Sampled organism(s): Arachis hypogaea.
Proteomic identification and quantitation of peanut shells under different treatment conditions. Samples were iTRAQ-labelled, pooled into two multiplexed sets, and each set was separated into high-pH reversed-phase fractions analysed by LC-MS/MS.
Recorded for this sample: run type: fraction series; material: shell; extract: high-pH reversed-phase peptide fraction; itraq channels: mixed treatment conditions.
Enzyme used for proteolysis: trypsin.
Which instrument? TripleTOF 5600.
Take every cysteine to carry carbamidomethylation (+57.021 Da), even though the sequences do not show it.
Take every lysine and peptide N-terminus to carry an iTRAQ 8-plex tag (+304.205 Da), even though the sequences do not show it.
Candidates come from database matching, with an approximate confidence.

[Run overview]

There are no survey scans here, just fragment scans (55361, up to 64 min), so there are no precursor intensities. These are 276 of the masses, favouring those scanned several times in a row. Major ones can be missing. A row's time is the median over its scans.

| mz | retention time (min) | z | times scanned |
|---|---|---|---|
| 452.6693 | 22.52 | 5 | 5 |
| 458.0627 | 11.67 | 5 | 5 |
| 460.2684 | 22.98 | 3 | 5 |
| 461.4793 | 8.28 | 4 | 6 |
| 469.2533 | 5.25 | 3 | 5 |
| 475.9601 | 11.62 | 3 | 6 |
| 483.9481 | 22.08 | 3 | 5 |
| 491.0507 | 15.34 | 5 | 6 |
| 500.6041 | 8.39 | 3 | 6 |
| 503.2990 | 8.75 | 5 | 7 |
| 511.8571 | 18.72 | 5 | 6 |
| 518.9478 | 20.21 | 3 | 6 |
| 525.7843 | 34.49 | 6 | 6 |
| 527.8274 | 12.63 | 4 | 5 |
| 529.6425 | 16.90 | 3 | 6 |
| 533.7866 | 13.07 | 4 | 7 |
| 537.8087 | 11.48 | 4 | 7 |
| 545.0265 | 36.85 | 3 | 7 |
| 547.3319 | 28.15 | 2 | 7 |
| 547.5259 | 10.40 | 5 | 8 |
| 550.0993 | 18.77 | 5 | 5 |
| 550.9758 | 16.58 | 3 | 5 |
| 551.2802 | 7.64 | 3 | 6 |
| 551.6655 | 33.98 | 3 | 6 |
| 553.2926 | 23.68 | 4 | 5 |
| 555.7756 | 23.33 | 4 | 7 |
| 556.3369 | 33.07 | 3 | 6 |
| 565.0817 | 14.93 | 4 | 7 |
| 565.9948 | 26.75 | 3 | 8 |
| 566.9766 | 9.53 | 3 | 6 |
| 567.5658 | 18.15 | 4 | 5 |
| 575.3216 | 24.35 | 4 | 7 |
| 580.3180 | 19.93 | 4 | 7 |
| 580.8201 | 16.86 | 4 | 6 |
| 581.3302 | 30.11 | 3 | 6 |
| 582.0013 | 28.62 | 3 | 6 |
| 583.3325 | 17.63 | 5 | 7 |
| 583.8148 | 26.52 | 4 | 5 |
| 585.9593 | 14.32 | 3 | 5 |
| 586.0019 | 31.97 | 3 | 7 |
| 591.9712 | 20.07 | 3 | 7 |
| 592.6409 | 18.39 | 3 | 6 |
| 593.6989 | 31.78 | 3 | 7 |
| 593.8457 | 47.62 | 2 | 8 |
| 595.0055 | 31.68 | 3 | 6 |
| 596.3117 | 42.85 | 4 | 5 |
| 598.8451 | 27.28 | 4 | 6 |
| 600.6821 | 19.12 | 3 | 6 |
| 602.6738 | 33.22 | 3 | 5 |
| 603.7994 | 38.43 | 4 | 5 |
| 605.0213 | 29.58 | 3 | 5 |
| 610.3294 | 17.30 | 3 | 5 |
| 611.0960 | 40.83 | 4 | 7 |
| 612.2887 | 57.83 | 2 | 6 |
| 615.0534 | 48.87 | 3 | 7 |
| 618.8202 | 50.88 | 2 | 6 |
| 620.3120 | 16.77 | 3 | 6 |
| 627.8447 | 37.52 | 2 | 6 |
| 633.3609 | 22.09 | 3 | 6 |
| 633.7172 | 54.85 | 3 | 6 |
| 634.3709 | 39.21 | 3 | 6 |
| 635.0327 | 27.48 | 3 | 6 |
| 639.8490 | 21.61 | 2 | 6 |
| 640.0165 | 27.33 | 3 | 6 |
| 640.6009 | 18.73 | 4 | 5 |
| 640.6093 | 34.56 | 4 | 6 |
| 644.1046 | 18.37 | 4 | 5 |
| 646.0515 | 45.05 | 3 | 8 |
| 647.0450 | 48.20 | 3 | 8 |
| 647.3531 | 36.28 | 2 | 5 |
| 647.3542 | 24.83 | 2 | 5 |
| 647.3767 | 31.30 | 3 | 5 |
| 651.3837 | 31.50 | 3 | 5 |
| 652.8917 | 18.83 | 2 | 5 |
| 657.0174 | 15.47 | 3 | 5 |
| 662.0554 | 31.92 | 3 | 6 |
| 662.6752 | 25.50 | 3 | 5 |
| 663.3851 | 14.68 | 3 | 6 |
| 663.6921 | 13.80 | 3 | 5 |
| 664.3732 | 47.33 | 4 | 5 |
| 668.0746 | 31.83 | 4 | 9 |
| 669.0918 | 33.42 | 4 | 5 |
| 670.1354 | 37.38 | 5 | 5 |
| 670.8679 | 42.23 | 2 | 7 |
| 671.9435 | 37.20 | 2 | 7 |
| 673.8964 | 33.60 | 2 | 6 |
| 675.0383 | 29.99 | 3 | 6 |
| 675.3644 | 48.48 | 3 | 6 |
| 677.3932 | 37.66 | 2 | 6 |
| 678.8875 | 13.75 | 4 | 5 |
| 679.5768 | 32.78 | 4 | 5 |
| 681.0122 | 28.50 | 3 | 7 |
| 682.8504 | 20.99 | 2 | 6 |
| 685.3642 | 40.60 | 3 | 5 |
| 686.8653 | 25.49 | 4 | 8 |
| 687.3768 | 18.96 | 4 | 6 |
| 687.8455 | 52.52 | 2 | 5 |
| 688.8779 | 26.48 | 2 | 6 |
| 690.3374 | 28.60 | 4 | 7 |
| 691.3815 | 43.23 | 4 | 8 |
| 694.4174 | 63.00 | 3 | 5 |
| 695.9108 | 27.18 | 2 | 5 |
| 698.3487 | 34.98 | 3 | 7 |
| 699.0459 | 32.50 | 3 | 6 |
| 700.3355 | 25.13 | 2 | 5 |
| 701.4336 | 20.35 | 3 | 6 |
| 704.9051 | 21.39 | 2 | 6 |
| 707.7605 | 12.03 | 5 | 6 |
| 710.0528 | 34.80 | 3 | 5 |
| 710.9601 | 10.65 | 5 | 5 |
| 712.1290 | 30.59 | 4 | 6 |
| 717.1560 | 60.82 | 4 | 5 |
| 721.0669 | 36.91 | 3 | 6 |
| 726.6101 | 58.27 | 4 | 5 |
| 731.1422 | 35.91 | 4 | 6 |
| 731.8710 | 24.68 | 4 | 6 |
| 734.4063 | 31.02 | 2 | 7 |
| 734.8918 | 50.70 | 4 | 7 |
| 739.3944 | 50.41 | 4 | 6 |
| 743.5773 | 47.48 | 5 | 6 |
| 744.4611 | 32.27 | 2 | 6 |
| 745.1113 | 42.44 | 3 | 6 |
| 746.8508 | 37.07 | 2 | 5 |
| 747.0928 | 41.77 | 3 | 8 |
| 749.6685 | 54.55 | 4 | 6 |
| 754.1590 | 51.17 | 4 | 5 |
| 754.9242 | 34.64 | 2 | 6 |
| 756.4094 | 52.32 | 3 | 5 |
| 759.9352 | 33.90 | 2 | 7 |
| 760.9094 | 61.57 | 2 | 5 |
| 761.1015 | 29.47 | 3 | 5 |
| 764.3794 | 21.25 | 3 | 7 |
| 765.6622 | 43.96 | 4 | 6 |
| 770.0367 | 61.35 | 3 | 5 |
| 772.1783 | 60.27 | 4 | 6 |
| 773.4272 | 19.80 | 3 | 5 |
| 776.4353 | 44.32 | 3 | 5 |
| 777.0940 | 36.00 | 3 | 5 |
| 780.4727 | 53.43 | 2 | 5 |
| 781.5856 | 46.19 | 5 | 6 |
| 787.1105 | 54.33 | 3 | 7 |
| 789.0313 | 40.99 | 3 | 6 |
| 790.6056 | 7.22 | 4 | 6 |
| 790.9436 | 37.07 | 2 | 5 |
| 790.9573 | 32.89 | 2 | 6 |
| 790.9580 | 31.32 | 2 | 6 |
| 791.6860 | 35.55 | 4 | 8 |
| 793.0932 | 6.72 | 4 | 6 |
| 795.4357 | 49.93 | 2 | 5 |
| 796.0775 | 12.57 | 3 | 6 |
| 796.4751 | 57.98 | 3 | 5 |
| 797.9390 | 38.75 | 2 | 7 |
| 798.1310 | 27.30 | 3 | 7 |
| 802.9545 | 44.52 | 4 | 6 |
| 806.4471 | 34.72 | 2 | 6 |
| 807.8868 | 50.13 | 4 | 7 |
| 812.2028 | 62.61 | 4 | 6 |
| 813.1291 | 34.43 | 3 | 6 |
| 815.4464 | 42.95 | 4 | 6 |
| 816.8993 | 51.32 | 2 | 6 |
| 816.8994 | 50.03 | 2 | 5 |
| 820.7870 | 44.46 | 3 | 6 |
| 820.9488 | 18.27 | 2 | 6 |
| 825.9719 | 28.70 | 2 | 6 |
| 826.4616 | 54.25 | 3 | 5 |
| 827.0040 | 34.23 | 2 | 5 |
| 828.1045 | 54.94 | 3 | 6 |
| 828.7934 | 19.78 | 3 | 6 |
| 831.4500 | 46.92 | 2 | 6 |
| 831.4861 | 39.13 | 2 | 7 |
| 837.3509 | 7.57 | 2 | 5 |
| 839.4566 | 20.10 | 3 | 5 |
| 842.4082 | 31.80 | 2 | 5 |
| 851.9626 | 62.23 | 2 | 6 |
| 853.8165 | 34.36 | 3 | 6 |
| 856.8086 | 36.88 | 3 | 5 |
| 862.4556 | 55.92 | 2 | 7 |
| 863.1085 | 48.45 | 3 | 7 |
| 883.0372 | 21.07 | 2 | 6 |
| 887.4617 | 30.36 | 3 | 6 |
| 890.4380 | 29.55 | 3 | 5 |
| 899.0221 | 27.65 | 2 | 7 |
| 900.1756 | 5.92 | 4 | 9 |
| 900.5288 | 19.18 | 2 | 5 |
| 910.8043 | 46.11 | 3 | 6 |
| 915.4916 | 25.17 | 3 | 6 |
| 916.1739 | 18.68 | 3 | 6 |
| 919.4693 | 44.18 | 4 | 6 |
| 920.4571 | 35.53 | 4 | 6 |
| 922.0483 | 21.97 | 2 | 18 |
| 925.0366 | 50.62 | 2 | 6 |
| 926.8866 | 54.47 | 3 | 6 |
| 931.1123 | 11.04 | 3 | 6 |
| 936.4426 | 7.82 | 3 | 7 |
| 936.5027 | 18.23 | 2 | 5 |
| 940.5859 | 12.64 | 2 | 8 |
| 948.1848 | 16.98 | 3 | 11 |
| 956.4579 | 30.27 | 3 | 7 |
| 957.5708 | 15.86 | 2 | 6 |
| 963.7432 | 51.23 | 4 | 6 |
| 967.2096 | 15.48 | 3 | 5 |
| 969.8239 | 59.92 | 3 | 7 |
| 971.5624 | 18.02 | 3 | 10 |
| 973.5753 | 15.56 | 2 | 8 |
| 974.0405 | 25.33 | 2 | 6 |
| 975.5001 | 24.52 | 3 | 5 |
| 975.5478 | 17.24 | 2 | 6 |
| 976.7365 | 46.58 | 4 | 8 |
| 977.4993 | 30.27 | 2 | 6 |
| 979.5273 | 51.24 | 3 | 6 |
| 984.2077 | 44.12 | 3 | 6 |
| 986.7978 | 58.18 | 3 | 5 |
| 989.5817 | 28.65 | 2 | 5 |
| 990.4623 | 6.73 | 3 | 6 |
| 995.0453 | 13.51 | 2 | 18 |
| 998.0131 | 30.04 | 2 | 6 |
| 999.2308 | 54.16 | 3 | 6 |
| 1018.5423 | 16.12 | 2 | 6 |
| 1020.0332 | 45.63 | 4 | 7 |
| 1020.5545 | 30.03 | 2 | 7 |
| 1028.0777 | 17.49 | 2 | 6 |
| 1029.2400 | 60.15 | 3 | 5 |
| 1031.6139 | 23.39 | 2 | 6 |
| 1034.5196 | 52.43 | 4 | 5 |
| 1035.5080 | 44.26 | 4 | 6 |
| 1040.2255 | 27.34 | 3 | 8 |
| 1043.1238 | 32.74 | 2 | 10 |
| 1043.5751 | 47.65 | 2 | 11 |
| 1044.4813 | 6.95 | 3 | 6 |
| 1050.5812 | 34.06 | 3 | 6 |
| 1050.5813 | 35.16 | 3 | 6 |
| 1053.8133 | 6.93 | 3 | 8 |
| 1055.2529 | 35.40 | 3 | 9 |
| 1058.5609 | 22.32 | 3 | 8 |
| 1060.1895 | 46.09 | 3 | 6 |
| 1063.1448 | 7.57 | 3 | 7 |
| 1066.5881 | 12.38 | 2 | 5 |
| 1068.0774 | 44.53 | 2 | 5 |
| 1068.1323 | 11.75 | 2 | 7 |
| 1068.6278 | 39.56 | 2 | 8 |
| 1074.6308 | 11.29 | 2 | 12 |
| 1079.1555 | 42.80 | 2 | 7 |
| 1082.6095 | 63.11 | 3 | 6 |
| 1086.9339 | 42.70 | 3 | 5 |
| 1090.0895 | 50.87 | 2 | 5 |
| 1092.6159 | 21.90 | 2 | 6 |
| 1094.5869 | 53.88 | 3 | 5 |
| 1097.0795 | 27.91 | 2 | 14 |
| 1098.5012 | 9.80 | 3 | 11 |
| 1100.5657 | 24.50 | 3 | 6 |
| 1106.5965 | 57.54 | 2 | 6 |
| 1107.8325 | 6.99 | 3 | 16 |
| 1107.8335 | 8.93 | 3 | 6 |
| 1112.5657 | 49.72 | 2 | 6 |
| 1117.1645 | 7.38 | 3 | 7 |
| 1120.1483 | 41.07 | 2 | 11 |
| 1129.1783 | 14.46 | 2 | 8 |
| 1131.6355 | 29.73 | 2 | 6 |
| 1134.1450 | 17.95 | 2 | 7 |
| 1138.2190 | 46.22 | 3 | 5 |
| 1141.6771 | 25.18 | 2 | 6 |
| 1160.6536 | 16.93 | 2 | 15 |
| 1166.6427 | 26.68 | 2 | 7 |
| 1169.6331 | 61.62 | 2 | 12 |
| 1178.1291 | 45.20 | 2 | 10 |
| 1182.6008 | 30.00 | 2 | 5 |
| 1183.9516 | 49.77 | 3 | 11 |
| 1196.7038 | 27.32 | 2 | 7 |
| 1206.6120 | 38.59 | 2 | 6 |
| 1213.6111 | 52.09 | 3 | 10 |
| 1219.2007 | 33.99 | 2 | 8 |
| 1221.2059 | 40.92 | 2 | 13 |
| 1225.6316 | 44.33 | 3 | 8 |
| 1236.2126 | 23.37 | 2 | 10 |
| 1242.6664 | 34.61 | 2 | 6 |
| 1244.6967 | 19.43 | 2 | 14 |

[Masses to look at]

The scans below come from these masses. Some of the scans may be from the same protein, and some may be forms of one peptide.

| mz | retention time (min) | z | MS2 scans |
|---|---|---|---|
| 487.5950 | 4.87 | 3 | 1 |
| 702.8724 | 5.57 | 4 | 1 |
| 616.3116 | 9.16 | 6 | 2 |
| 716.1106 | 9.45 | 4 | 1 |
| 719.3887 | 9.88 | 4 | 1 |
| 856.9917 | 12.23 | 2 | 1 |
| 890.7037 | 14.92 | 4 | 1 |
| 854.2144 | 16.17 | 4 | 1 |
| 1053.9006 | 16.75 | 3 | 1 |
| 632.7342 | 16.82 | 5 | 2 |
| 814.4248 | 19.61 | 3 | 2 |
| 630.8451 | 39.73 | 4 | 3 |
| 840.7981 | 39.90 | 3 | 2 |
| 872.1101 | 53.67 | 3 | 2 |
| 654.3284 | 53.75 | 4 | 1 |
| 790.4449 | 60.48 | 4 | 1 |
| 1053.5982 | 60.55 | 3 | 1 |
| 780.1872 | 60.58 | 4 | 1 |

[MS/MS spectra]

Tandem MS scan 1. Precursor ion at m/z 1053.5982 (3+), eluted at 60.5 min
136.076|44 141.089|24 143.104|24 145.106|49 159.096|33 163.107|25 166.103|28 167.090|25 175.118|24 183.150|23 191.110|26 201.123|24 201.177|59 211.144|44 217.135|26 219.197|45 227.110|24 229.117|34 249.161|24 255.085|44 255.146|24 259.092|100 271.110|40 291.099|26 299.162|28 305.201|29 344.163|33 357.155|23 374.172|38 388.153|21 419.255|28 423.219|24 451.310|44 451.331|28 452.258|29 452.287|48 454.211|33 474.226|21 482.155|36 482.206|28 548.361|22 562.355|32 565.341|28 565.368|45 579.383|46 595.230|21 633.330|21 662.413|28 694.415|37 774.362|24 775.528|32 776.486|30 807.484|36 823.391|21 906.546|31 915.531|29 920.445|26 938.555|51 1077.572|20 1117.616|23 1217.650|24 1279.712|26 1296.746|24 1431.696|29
Candidate: FLPIYLSTGILQNDPFEVLDQK (99%)
Protein: a variant or close relative of pyruvate, phosphate dikinase (Ahy_B01g055796, A0A445AX59)
Assigned peaks: b5 (938.555), b1 (452.287), y2 (579.383), b2 (565.368), imm(Y) (136.076), y1 (451.310), internal PFE (374.172), y3 (694.415), y4 (807.484), y2-NH3 (562.355), y5 (906.546), b3 (662.413), y8 (1279.712), b9 (1296.746)

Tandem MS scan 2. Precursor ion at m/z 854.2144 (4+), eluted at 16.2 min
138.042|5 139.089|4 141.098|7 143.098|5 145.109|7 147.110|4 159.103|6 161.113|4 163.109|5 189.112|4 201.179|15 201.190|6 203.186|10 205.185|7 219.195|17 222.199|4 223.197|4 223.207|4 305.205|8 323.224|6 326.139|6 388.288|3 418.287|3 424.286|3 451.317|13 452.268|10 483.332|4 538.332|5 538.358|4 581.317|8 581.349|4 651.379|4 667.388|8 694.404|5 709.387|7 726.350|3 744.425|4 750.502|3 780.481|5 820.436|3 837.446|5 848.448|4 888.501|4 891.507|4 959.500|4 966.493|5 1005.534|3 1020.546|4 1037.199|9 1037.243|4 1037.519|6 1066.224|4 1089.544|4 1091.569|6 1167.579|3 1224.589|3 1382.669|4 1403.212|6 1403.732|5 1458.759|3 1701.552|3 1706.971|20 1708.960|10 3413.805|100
Candidate: FEQQEEESAKKEEEIESK (99%)
Protein: Uncharacterized protein (Ahy_A09g045038, A0A445BLD8)
Assigned peaks: y1 (451.317), b2 (581.317), y3 (667.388), b3 (709.387), b4 (837.446), b5 (966.493), y4 (780.481), y5-H2O (891.507), y6-H2O (1020.546), b9 (1382.669), y2 (538.358), b16 3+ (959.500), a1 (424.286), b7 (1224.589)

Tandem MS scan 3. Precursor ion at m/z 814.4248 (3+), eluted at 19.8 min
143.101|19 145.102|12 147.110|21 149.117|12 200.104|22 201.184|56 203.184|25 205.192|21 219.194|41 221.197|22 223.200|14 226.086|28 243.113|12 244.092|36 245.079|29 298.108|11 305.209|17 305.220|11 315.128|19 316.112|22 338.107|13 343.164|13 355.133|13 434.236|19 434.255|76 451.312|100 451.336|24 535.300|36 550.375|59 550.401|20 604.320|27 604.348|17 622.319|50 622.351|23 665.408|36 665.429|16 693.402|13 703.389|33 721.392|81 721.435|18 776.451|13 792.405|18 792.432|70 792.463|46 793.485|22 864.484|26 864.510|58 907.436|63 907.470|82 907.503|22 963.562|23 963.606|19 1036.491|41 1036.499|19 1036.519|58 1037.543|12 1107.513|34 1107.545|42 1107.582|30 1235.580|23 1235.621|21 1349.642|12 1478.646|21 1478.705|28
Candidate: ETSVADEAQNEVAQDVK (99%)
Protein: Uncharacterized protein (Ahy_A09g045038, A0A445BLD8)
Assigned peaks: y1 (451.312), b6 (907.470), b4 (721.392), b1 (434.255), b5 (792.432), b7 (1036.519), y5 (864.510), b8 (1107.545), internal NE (244.092), y3 (665.408), b2 (535.300), y10 2+ (703.389), b11 (1478.705), b3-H2O (604.320), y6 (963.562), y4 (793.485), internal AQ (200.104), internal ADE (316.112), b9 (1235.621), internal AQD (315.128), internal NEV (343.164), y4-NH3 (776.451), b10 (1349.642)

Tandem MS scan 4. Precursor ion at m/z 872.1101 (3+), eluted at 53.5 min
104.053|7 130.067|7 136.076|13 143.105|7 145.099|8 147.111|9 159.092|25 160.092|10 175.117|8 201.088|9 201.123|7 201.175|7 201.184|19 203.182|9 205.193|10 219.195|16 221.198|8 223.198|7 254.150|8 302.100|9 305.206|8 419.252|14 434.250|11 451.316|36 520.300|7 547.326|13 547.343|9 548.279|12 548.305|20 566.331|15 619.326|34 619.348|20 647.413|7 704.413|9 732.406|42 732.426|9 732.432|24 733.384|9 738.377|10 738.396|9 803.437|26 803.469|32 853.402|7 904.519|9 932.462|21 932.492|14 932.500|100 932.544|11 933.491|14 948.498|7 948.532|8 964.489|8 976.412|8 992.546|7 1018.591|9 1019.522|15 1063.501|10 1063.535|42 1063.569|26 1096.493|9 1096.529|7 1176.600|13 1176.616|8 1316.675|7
Candidate: NEAIAEMIASLANEDGDDK (99%)
Protein: Uncharacterized protein (Ahy_A09g045038, A0A445BLD8)
Assigned peaks: b6 (932.500), b7 (1063.535), y1 (451.316), b3 (619.326), b5 (803.469), b2 (548.305), b1 (419.252), y4 (738.396), y7 (1096.493), b4 (732.426), internal EDG (302.100), b8 (1176.616), b10-H2O (1316.675), a2 (520.300), imm(M) (104.053)

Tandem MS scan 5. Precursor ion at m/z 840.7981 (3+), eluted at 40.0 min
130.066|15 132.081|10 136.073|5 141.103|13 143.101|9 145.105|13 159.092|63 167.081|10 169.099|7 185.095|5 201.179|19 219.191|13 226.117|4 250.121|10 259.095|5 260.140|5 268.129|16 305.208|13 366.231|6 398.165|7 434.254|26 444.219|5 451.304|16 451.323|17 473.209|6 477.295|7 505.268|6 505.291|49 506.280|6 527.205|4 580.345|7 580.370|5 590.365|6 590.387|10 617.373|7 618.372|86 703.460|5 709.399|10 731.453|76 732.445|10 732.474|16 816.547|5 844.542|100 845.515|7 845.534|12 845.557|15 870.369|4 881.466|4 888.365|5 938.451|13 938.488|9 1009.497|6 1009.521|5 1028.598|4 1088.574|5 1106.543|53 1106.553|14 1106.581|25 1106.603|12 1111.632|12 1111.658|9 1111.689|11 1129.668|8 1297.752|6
Candidate: EAIILPSTWVPAGGDEEK (99%)
Protein: Cupin type-1 domain-containing protein (Ahy_A03g016839, A0A445E4H2)
Assigned peaks: b5 (844.542), b3 (618.372), b4 (731.453), imm(W) (159.092), b2 (505.291), b1 (434.254), y1 (451.323), y8 (1106.553), internal PA-CO (141.103), a3 (590.387), y3 (709.399), b8-H2O (1111.658), y6 (938.488), b8 (1129.668), internal PA (169.099), internal PAGGD (398.165), a2 (477.295), y7 2+ (505.268), b9-H2O (1297.752), a4 (703.460), y2 (580.370), y8-H2O (1088.574), y7 (1009.521), a5 (816.547), internal PAGGDE (527.205), internal PAG (226.117), y5 (881.466)

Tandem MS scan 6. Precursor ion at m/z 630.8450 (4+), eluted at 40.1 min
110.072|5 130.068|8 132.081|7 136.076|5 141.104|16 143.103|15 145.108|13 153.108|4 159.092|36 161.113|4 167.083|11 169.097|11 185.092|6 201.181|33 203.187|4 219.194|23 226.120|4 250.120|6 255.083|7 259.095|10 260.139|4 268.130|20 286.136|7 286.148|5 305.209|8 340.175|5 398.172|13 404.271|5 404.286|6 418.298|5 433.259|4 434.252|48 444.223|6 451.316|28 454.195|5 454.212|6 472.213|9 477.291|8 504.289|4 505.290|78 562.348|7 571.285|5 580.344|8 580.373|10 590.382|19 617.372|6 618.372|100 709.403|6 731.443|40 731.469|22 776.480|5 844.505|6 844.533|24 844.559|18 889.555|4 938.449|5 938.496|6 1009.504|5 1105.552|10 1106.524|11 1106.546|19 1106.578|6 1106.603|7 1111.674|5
The same neutral mass as scan 5, in a different charge state and at about the same time. The peaks in common include scan 5's b1, b2, b3, b5, y1, y3 and y7.
Candidate: EAIILPSTWVPAGGDEEK (99%)
Protein: Cupin type-1 domain-containing protein (Ahy_A03g016839, A0A445E4H2)
Assigned peaks: b3 (618.372), b2 (505.290), b1 (434.252), imm(W) (159.092), y1 (451.316), b5 (844.533), internal PST-H2O (268.130), a3 (590.382), internal PA (169.097), cleaved tag (305.209), a2 (477.291), internal PST (286.136), y2-H2O (562.348), internal PS (185.092), y3 (709.403), y7 (1009.504), internal PSTWV (571.285), internal PAG (226.120)

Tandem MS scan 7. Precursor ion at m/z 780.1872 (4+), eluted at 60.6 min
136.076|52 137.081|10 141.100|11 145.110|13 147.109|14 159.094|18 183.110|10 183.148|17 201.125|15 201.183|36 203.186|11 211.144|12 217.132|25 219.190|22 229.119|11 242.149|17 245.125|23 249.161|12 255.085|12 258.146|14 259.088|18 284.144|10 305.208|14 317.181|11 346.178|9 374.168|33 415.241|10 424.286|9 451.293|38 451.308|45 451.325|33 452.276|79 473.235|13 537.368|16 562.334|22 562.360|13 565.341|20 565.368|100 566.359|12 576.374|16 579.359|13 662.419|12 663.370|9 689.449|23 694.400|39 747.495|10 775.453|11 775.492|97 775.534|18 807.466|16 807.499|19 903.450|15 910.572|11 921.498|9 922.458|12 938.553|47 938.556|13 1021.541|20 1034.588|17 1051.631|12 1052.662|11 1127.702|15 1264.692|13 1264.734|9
Candidate: FLPIYLSSGILQSDPFEVLDQK (90%)
Protein: pyruvate, phosphate dikinase (Ahy_B01g055796, A0A445AX59)
Assigned peaks: b2 (565.368), b4 (775.492), b1 (452.276), imm(Y) (136.076), y3 (694.400), internal PFE (374.168), y1 (451.325), y4 (807.499), a2 (537.368), b5 (938.556), internal PFEV (473.235), y2-NH3 (562.360), b3 (662.419), b6 (1051.631), imm(Y) iso1 (137.081), a1 (424.286), b9-H2O (1264.734)

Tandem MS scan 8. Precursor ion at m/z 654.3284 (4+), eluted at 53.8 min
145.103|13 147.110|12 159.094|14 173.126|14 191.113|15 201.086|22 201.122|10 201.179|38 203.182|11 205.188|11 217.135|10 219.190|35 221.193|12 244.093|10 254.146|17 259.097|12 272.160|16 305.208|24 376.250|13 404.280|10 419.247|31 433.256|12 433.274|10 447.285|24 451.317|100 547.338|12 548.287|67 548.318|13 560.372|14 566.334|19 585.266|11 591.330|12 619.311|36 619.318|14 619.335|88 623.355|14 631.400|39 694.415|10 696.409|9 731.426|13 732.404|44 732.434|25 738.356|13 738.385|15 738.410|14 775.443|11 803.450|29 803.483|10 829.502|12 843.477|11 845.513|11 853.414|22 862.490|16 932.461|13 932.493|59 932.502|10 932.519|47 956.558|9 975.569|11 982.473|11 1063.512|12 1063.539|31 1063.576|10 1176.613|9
The same neutral mass as scan 4, in a different charge state and at about the same time. Recurring here: that scan's b1, b3, b6, b7, b8, y1 and y4.
Candidate: NEAIAEMIASLANEDGDDK (99%)
Protein: Uncharacterized protein (Ahy_A09g045038, A0A445BLD8)
Assigned peaks: y1 (451.317), b3 (619.335), b2 (548.287), b4 (732.404), b7 (1063.539), b1 (419.247), b5 (803.450), y5 (853.414), y2 (566.334), internal IAS (272.160), y4 (738.385), a3 (591.330), y6 (982.473), b6 (932.502), b8 (1176.613)

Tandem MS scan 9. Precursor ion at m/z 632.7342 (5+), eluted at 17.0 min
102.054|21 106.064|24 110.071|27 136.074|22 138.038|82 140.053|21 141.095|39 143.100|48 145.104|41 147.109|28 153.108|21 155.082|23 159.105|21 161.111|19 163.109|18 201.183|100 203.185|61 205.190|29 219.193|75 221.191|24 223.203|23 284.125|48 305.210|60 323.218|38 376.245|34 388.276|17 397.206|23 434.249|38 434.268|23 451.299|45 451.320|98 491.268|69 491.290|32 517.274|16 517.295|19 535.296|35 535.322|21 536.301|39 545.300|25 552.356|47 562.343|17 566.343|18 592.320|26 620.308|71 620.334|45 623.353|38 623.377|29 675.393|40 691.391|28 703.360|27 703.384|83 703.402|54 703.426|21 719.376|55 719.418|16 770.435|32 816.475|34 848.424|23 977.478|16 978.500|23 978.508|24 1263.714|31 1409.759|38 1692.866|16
Candidate: ADEVEEKPGELSQVEETETK (99%)
Protein: Uncharacterized protein (Ahy_A09g045038, A0A445BLD8)
Assigned peaks: y1 (451.320), b3 (620.308), b2 (491.268), cleaved tag (305.210), b4 (719.376), y2 (552.356), b7 (1409.759), b1 (376.245), a3 (592.320), internal PGEL (397.206), b5 (848.424), imm(E) (102.054), y2-NH3 (535.322), b10 (1692.866), b6 (977.478)

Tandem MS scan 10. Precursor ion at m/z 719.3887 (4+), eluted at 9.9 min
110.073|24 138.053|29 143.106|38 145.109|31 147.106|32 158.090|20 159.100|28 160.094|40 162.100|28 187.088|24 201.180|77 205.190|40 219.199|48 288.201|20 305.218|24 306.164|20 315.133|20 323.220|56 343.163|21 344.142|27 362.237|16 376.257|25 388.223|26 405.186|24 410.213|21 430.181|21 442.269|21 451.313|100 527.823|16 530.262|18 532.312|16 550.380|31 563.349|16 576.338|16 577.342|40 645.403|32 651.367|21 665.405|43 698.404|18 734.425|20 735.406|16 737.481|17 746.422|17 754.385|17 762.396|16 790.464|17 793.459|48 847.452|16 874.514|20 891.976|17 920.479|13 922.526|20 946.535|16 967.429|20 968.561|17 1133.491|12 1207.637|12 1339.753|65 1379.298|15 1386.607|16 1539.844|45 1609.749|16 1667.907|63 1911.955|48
Against scan 3, the neutral mass is about 433.27 Da heavier. Recurring here: that scan's y1 and y3. Shifted by that mass: scan 3's b11 to 1911.955 (b12 here).
Candidate: KETSVADEAQN[+0.9840]EVAQDVK (98%)
Protein: Uncharacterized protein (Ahy_A09g045038, A0A445BLD8)
Assigned peaks: y1 (451.313), b7 (1339.753), b10 (1667.907), y4 (793.459), b12 (1911.955), b9 (1539.844), y3 (665.405), b5 2+ (577.342), y2 (550.380), internal N[+0.9840]EV (344.142), b4 2+ (527.823), y6-NH3 (946.535), y8 (1207.637)

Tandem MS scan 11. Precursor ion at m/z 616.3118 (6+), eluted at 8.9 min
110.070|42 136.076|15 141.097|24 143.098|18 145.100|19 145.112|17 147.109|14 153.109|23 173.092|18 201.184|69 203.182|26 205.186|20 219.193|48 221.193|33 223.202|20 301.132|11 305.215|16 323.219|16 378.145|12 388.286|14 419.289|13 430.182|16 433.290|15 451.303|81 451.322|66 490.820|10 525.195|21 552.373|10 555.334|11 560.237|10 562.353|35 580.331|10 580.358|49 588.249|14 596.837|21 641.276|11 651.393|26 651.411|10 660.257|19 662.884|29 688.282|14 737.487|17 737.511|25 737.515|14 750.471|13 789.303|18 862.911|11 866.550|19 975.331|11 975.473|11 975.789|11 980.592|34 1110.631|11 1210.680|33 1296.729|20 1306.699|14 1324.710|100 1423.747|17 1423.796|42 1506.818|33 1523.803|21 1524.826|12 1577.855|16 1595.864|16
Candidate: KQDETNVTATSNAGETYHEEEVAEK (99%)
Protein: Uncharacterized protein (Ahy_A09g045038, A0A445BLD8)
Assigned peaks: b6 (1324.710), y1 (451.322), y2 (580.358), imm(H) (110.070), b7 (1423.796), y2-H2O (562.353), b3 (980.592), b8-H2O (1506.818), b5 (1210.680), y3 (651.393), internal HEEE (525.195), b5-H2O 2+ (596.837), a6 (1296.729), internal TA (173.092), b9-H2O (1577.855), b9 (1595.864), b2 2+ (433.290), imm(Y) (136.076), b6-H2O (1306.699), b1 (737.515), y4 (750.471), b8 (1524.826), y12 2+ (862.911), b4 2+ (555.334)

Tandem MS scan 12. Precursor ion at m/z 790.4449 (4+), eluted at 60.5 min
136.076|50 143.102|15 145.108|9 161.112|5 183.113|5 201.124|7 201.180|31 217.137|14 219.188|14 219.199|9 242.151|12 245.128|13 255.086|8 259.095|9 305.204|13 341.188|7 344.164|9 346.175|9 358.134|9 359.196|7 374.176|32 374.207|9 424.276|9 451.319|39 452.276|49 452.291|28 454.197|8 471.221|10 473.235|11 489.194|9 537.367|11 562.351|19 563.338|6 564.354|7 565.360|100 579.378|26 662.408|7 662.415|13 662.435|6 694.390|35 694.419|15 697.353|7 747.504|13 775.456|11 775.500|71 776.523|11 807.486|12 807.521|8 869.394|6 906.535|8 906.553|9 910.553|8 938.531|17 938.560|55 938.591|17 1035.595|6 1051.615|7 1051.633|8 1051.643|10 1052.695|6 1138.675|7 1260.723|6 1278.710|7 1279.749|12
Same neutral mass as scan 1, in a different charge state and at about the same time. Recurring here: scan 1's b1, b2, b3, b5, y1, y2, y4 and y5.
Candidate: FLPIYLSTGILQNDPFEVLDQK (99%)
Protein: a variant or close relative of pyruvate, phosphate dikinase (Ahy_B01g055796, A0A445AX59)
Assigned peaks: b2 (565.360), b4 (775.500), b5 (938.560), imm(Y) (136.076), b1 (452.276), y1 (451.319), y3 (694.390), y2 (579.378), y2-NH3 (562.351), b3 (662.415), internal PF (245.128), a4 (747.504), internal LQ (242.151), y4 (807.486), a2 (537.367), internal PFEV (473.235), internal LQND (471.221), b6 (1051.643), internal DPFE (489.194), internal QND (358.134), y5 (906.553), internal PIY (374.207), b7 (1138.675), internal LS (201.124), y6 (1035.595), internal LS-H2O (183.113)

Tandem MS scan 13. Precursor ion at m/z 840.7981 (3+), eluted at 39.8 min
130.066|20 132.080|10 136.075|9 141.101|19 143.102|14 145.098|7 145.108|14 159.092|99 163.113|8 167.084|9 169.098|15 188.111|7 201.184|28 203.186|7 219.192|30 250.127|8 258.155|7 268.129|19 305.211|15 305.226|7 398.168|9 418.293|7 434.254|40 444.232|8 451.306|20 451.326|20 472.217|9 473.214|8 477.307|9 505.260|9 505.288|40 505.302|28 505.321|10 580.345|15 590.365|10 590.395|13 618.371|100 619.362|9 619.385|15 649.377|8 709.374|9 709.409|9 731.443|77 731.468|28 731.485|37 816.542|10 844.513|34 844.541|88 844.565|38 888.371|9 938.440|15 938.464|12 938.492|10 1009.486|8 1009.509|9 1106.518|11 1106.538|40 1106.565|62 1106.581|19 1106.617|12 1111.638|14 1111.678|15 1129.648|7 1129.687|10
The same precursor as scan 5 and at about the same time. Shared peaks include scan 5's b4, b5, b8, y1, y3, y7, y7 2+ and y8.
Candidate: EAIILPSTWVPAGGDEEK (99%)
Protein: Cupin type-1 domain-containing protein (Ahy_A03g016839, A0A445E4H2)
Assigned peaks: b3 (618.371), imm(W) (159.092), b5 (844.541), y8 (1106.565), b2 (505.288), b1 (434.254), b4 (731.468), y1 (451.326), internal PA-CO (141.101), internal PA (169.098), b8-H2O (1111.678), cleaved tag (305.211), y6 (938.464), b8 (1129.687), y7 (1009.509), y7 2+ (505.260), internal PSTW (472.217), internal PAGGD (398.168), y3 (709.409), a2 (477.307)

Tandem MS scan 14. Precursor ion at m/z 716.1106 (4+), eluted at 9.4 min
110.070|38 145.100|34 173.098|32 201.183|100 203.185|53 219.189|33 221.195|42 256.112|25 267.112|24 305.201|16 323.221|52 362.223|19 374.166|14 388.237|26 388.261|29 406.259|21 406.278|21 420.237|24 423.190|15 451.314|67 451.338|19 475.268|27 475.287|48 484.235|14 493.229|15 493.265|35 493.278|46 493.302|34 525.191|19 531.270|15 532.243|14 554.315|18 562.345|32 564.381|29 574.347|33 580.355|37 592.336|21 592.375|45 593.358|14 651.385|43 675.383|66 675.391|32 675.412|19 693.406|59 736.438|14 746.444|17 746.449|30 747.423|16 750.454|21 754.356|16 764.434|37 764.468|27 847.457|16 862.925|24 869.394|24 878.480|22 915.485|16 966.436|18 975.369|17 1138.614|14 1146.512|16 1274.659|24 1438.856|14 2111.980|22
Candidate: TSVTATSNAGETYHEEEVAEK (90%)
Protein: a variant or close relative of Uncharacterized protein (Ahy_A09g045038, A0A445BLD8)
Assigned peaks: y1 (451.314), b4 (693.406), b2-H2O (475.287), imm(H) (110.070), b5 (764.434), y2 (580.355), b3-H2O (574.347), y2-H2O (562.345), b4-H2O (675.391), b14 2+ (862.925), y8 (1274.659), b17 (2111.980), y4 (750.454), b1 (406.259), internal HEEE (525.191), b5-H2O (746.444), internal ATSN (374.166)

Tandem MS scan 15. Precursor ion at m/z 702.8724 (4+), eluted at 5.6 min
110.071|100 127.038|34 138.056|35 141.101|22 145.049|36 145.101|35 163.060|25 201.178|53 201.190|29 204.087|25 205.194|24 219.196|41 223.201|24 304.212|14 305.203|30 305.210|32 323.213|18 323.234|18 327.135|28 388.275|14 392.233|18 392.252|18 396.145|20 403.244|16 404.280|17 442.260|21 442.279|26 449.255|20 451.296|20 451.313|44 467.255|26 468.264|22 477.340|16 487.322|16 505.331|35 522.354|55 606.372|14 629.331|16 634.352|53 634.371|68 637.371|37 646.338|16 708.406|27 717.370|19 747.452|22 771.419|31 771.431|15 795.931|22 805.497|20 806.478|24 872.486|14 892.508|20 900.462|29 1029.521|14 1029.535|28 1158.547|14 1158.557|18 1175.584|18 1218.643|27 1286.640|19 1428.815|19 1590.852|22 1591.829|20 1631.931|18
Candidate: SIEHEEEKPNDSPADAK (99%)
Protein: Uncharacterized protein (Ahy_A09g045038, A0A445BLD8)
Assigned peaks: imm(H) (110.071), b3 (634.371), y2 (522.354), y1 (451.313), y3 (637.371), b2 (505.331), cleaved tag (305.210), b5 (900.462), y4 (708.406), y9 (1218.643), b8 2+ (795.931), b8 (1590.852), y6 (892.508), b1 (392.252), b7 (1158.557), y5 2+ (403.244), b2-H2O (487.322), a2 (477.340), b4 (771.431), a3 (606.372), b6 (1029.521)

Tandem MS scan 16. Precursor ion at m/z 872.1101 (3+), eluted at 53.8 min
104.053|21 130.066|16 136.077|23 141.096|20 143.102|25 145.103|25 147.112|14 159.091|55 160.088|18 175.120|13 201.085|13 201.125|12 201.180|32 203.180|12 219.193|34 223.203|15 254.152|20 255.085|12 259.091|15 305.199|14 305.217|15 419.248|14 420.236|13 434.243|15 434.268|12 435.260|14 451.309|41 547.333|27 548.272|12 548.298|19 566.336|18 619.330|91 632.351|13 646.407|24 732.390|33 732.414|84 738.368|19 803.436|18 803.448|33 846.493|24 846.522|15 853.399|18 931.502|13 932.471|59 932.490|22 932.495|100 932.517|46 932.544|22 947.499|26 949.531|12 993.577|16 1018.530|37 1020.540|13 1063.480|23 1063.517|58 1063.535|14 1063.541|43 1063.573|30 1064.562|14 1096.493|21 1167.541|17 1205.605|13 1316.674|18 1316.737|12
Same precursor as scan 4 and at about the same time. Recurring here: that scan's b1, b2, b3, b4, b6, b7, y1 and y7.
Candidate: NEAIAEMIASLANEDGDDK (99%)
Protein: Uncharacterized protein (Ahy_A09g045038, A0A445BLD8)
Assigned peaks: b6 (932.495), b3 (619.330), b4 (732.414), b7 (1063.541), y1 (451.309), b5 (803.448), y7 (1096.493), imm(M) (104.053), b2 (548.298), y2 (566.336), y5 (853.399), b10-H2O (1316.674), y8 (1167.541), b1 (419.248)

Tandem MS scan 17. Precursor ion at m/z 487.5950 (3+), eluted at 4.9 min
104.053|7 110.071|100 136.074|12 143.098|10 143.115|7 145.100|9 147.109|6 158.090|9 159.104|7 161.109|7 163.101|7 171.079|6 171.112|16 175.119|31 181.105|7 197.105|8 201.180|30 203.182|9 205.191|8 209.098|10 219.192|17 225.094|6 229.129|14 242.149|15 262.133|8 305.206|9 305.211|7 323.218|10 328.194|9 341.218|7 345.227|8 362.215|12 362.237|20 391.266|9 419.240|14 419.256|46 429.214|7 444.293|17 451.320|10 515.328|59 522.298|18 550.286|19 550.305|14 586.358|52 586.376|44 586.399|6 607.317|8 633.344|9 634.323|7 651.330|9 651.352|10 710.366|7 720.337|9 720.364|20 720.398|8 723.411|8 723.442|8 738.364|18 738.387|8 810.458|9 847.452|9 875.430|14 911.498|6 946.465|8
Candidate: GGMTSHAAVVAR (99%)
Protein: pyruvate, phosphate dikinase (Ahy_B01g055796, A0A445AX59)
Assigned peaks: imm(H) (110.071), y5 (515.328), b2 (419.256), y6 (586.376), y1 (175.119), b5-H2O (720.364), b1 (362.237), y11 2+ (550.286), b5 (738.364), a3 (522.298), y4 (444.293), internal AV (171.112), internal AAV (242.149), y2-NH3 (229.129), b3 (550.305), b6 (875.430), y7 2+ (362.215), b4 (651.352), y3-NH3 (328.194), b4-H2O (633.344), a2 (391.266), y1-NH3 (158.090), y8 (810.458), y3 (345.227), b7 (946.465), imm(M) (104.053), cleaved tag (305.211), b6-H2O 2+ (429.214), internal AAVV (341.218), y9 (911.498)

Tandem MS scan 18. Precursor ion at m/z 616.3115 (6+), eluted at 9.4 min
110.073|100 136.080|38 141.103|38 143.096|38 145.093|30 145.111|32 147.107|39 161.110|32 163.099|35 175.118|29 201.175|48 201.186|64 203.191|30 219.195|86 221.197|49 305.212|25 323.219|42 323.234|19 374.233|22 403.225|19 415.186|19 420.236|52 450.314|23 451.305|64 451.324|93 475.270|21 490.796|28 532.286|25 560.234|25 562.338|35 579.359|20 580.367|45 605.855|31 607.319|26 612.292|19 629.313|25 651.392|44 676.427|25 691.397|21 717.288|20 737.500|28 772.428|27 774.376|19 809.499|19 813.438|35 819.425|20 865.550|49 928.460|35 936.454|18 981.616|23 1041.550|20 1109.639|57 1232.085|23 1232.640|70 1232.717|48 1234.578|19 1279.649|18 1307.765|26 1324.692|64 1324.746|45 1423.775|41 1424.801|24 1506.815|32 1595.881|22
The same precursor as scan 11 and at about the same time. Recurring here: that scan's b1, b7, b9, y1, y2 and y3.
Candidate: KQDETNVTATSNAGETYHEEEVAEK (90%)
Protein: Uncharacterized protein (Ahy_A09g045038, A0A445BLD8)
Assigned peaks: imm(H) (110.073), y1 (451.324), b4 (1109.639), b6 (1324.746), y2 (580.367), y3 (651.392), b7 (1423.775), b8-H2O (1506.815), b5 2+ (605.855), b3 2+ (490.796), b1 (737.500), cleaved tag (305.212), y8-NH3 2+ (629.313), b9 (1595.881)

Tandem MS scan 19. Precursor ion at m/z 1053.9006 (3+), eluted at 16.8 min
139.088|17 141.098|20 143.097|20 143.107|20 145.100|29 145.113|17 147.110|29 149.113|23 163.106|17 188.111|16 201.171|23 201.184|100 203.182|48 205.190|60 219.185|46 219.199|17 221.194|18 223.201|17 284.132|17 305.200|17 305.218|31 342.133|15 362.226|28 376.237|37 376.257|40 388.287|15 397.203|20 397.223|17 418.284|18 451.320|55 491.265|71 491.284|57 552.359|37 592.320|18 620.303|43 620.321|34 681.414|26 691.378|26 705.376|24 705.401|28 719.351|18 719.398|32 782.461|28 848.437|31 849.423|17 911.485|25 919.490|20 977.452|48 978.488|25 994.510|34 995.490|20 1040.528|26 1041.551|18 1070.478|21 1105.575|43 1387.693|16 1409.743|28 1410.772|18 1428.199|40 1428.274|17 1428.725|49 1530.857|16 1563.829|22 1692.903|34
The same neutral mass as scan 9, in a different charge state and at about the same time. Recurring here: scan 9's b3, b5, b10, y1 and y2.
Candidate: ADEVEEKPGELSQVEETETK (99%)
Protein: Uncharacterized protein (Ahy_A09g045038, A0A445BLD8)
Assigned peaks: b2 (491.284), y1 (451.320), b1 (376.257), y2 (552.359), b3 (620.321), b10 (1692.903), b4 (719.398), b5 (848.437), b7 2+ (705.401), y4 (782.461), y3 (681.414), y6 (1040.528), y5 (911.485), b9 (1563.829), a3 (592.320)

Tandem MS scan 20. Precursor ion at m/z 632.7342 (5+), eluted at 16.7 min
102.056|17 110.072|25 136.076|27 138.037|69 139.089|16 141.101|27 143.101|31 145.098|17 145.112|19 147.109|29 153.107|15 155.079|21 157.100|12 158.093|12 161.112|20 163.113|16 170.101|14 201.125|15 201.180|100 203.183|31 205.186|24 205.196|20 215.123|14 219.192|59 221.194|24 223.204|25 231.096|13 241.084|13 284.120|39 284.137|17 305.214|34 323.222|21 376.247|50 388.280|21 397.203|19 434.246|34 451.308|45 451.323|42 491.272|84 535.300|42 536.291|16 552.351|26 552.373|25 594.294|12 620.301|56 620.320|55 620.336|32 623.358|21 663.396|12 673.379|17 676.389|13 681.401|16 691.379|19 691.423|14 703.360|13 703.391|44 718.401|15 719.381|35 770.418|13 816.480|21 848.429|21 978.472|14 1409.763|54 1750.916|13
The same precursor as scan 9 and at about the same time. Recurring here: that scan's b1, b2, b3, b4, b5, b7 and y1.
Candidate: ADEVEEKPGELSQVEETETK (90%)
Protein: Uncharacterized protein (Ahy_A09g045038, A0A445BLD8)
Assigned peaks: b2 (491.272), b3 (620.320), b7 (1409.763), b1 (376.247), y1 (451.323), b4 (719.381), cleaved tag (305.214), y2 (552.373), b5 (848.429), internal PGEL (397.203), y3 (681.401), y13 (1750.916), y3-H2O (663.396)

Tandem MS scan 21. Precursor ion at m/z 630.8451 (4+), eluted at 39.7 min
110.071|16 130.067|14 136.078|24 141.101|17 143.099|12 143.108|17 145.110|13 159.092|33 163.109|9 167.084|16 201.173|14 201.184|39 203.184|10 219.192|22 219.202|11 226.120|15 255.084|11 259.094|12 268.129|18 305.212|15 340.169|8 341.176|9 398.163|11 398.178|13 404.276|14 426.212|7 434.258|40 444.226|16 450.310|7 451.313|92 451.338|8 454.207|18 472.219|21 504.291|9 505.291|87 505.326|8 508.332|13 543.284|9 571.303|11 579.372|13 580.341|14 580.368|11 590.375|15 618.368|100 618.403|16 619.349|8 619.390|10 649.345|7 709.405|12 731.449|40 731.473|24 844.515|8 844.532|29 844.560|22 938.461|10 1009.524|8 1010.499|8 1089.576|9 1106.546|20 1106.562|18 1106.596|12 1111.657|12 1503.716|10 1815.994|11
The same precursor as scan 6 and at about the same time. The peaks in common include that scan's b1, b2, b3, b5, y1, y3 and y7.
Candidate: EAIILPSTWVPAGGDEEK (99%)
Protein: Cupin type-1 domain-containing protein (Ahy_A03g016839, A0A445E4H2)
Assigned peaks: b3 (618.368), y1 (451.313), b2 (505.291), b4 (731.449), b1 (434.258), imm(W) (159.092), b5 (844.532), internal PSTW (472.219), y8 (1106.562), a3 (590.375), cleaved tag (305.212), internal PAG (226.120), y3 (709.405), internal EE (259.094), b8-H2O (1111.657), y2 (580.368), internal PAGGD (398.163), y6 (938.461), y7 (1009.524)

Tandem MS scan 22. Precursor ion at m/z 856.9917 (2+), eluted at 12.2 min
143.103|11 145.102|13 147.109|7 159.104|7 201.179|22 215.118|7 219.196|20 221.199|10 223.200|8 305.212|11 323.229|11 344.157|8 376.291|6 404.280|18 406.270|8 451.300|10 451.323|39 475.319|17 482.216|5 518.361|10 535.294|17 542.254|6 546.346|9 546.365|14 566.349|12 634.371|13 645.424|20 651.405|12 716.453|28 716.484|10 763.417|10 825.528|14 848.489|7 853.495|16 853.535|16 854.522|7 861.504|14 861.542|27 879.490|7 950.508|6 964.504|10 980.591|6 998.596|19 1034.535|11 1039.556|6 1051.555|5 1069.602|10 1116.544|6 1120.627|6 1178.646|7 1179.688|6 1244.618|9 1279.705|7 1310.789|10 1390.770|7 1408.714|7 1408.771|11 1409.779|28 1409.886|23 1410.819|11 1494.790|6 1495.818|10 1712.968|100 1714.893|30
Candidate: TEVEAEAIDK (99%)
Protein: Uncharacterized protein (Ahy_A09g045038, A0A445BLD8)
Assigned peaks: precursor (1712.968), y1 (451.323), b2 (535.294), y5-H2O (861.504), b3 (634.371), y2 (566.349), b7 (1034.535), cleaved tag (305.212), b4 (763.417), b9-H2O (1244.618), y8 (1178.646)

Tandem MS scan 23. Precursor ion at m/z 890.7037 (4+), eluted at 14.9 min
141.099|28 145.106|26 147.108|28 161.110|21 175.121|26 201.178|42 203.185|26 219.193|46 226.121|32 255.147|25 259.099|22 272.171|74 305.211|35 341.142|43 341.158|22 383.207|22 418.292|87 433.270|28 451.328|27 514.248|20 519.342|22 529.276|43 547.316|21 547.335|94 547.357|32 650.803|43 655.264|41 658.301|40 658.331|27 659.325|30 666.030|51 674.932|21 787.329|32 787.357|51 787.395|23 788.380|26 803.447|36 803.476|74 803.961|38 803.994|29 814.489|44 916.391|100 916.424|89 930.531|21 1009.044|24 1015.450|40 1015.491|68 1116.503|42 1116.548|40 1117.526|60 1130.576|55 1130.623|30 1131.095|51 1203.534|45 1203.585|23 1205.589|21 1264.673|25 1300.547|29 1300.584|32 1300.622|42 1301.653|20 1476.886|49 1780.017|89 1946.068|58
Candidate: LEPVATKEEPQDAENPSTVEEEEQPR (99%)
Protein: Uncharacterized protein (Ahy_A09g045038, A0A445BLD8)
Assigned peaks: y7 (916.391), b2 (547.335), b1 (418.292), y2 (272.171), b9 2+ (803.476), b12 (1946.068), b15 2+ (1130.576), y6 (787.357), b8 (1476.886), y10 (1203.534), b5 (814.489), internal PQD (341.142), y4 (529.276), y11 2+ (650.803), y9 (1116.503), internal PQDAEN (655.264), y8 (1015.450), y5 (658.301), cleaved tag (305.211), y11 (1300.584), y1 (175.121), b18-NH3 2+ (1264.673), y2-NH3 (255.147), b13 2+ (1009.044), y3-NH3 (383.207), a2 (519.342), internal PSTVE (514.248)

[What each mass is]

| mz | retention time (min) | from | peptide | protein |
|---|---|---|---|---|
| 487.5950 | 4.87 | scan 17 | GGMTSHAAVVAR | pyruvate, phosphate dikinase (A0A445AX59) |
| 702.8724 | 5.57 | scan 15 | SIEHEEEKPNDSPADAK | Uncharacterized protein (A0A445BLD8) |
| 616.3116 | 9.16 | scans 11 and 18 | KQDETNVTATSNAGETYHEEEVAEK | Uncharacterized protein (A0A445BLD8) |
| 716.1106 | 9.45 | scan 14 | TSVTATSNAGETYHEEEVAEK | a variant or close relative of Uncharacterized protein (A0A445BLD8) |
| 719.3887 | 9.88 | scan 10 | KETSVADEAQN[+0.9840]EVAQDVK | Uncharacterized protein (A0A445BLD8) |
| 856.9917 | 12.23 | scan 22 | TEVEAEAIDK | Uncharacterized protein (A0A445BLD8) |
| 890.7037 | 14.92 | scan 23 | LEPVATKEEPQDAENPSTVEEEEQPR | Uncharacterized protein (A0A445BLD8) |
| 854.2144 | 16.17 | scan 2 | FEQQEEESAKKEEEIESK | Uncharacterized protein (A0A445BLD8) |
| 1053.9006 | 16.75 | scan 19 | ADEVEEKPGELSQVEETETK | Uncharacterized protein (A0A445BLD8) |
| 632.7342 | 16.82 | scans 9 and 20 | ADEVEEKPGELSQVEETETK | Uncharacterized protein (A0A445BLD8) |
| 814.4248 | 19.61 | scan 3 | ETSVADEAQNEVAQDVK | Uncharacterized protein (A0A445BLD8) |
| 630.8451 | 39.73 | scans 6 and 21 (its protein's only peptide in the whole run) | EAIILPSTWVPAGGDEEK | Cupin type-1 domain-containing protein (A0A445E4H2) (rests on one peptide) |
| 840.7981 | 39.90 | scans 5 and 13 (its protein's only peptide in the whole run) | EAIILPSTWVPAGGDEEK | Cupin type-1 domain-containing protein (A0A445E4H2) (rests on one peptide) |
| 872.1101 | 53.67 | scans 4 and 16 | NEAIAEMIASLANEDGDDK | Uncharacterized protein (A0A445BLD8) |
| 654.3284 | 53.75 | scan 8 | NEAIAEMIASLANEDGDDK | Uncharacterized protein (A0A445BLD8) |
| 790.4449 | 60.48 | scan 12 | FLPIYLSTGILQNDPFEVLDQK | a variant or close relative of pyruvate, phosphate dikinase (A0A445AX59) |
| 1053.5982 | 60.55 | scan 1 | FLPIYLSTGILQNDPFEVLDQK | a variant or close relative of pyruvate, phosphate dikinase (A0A445AX59) |
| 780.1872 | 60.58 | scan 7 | FLPIYLSSGILQSDPFEVLDQK | pyruvate, phosphate dikinase (A0A445AX59) |

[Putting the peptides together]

- Scans 1, 7, 12 and 17: 3 peptides of pyruvate, phosphate dikinase (Ahy_B01g055796, A0A445AX59) or of its close relatives.
- Scans 2, 3, 4, 8, 9, 10, 11, 14, 15, 16, 18, 19, 20, 22 and 23: 10 peptides of Uncharacterized protein (Ahy_A09g045038, A0A445BLD8) or of its close relatives.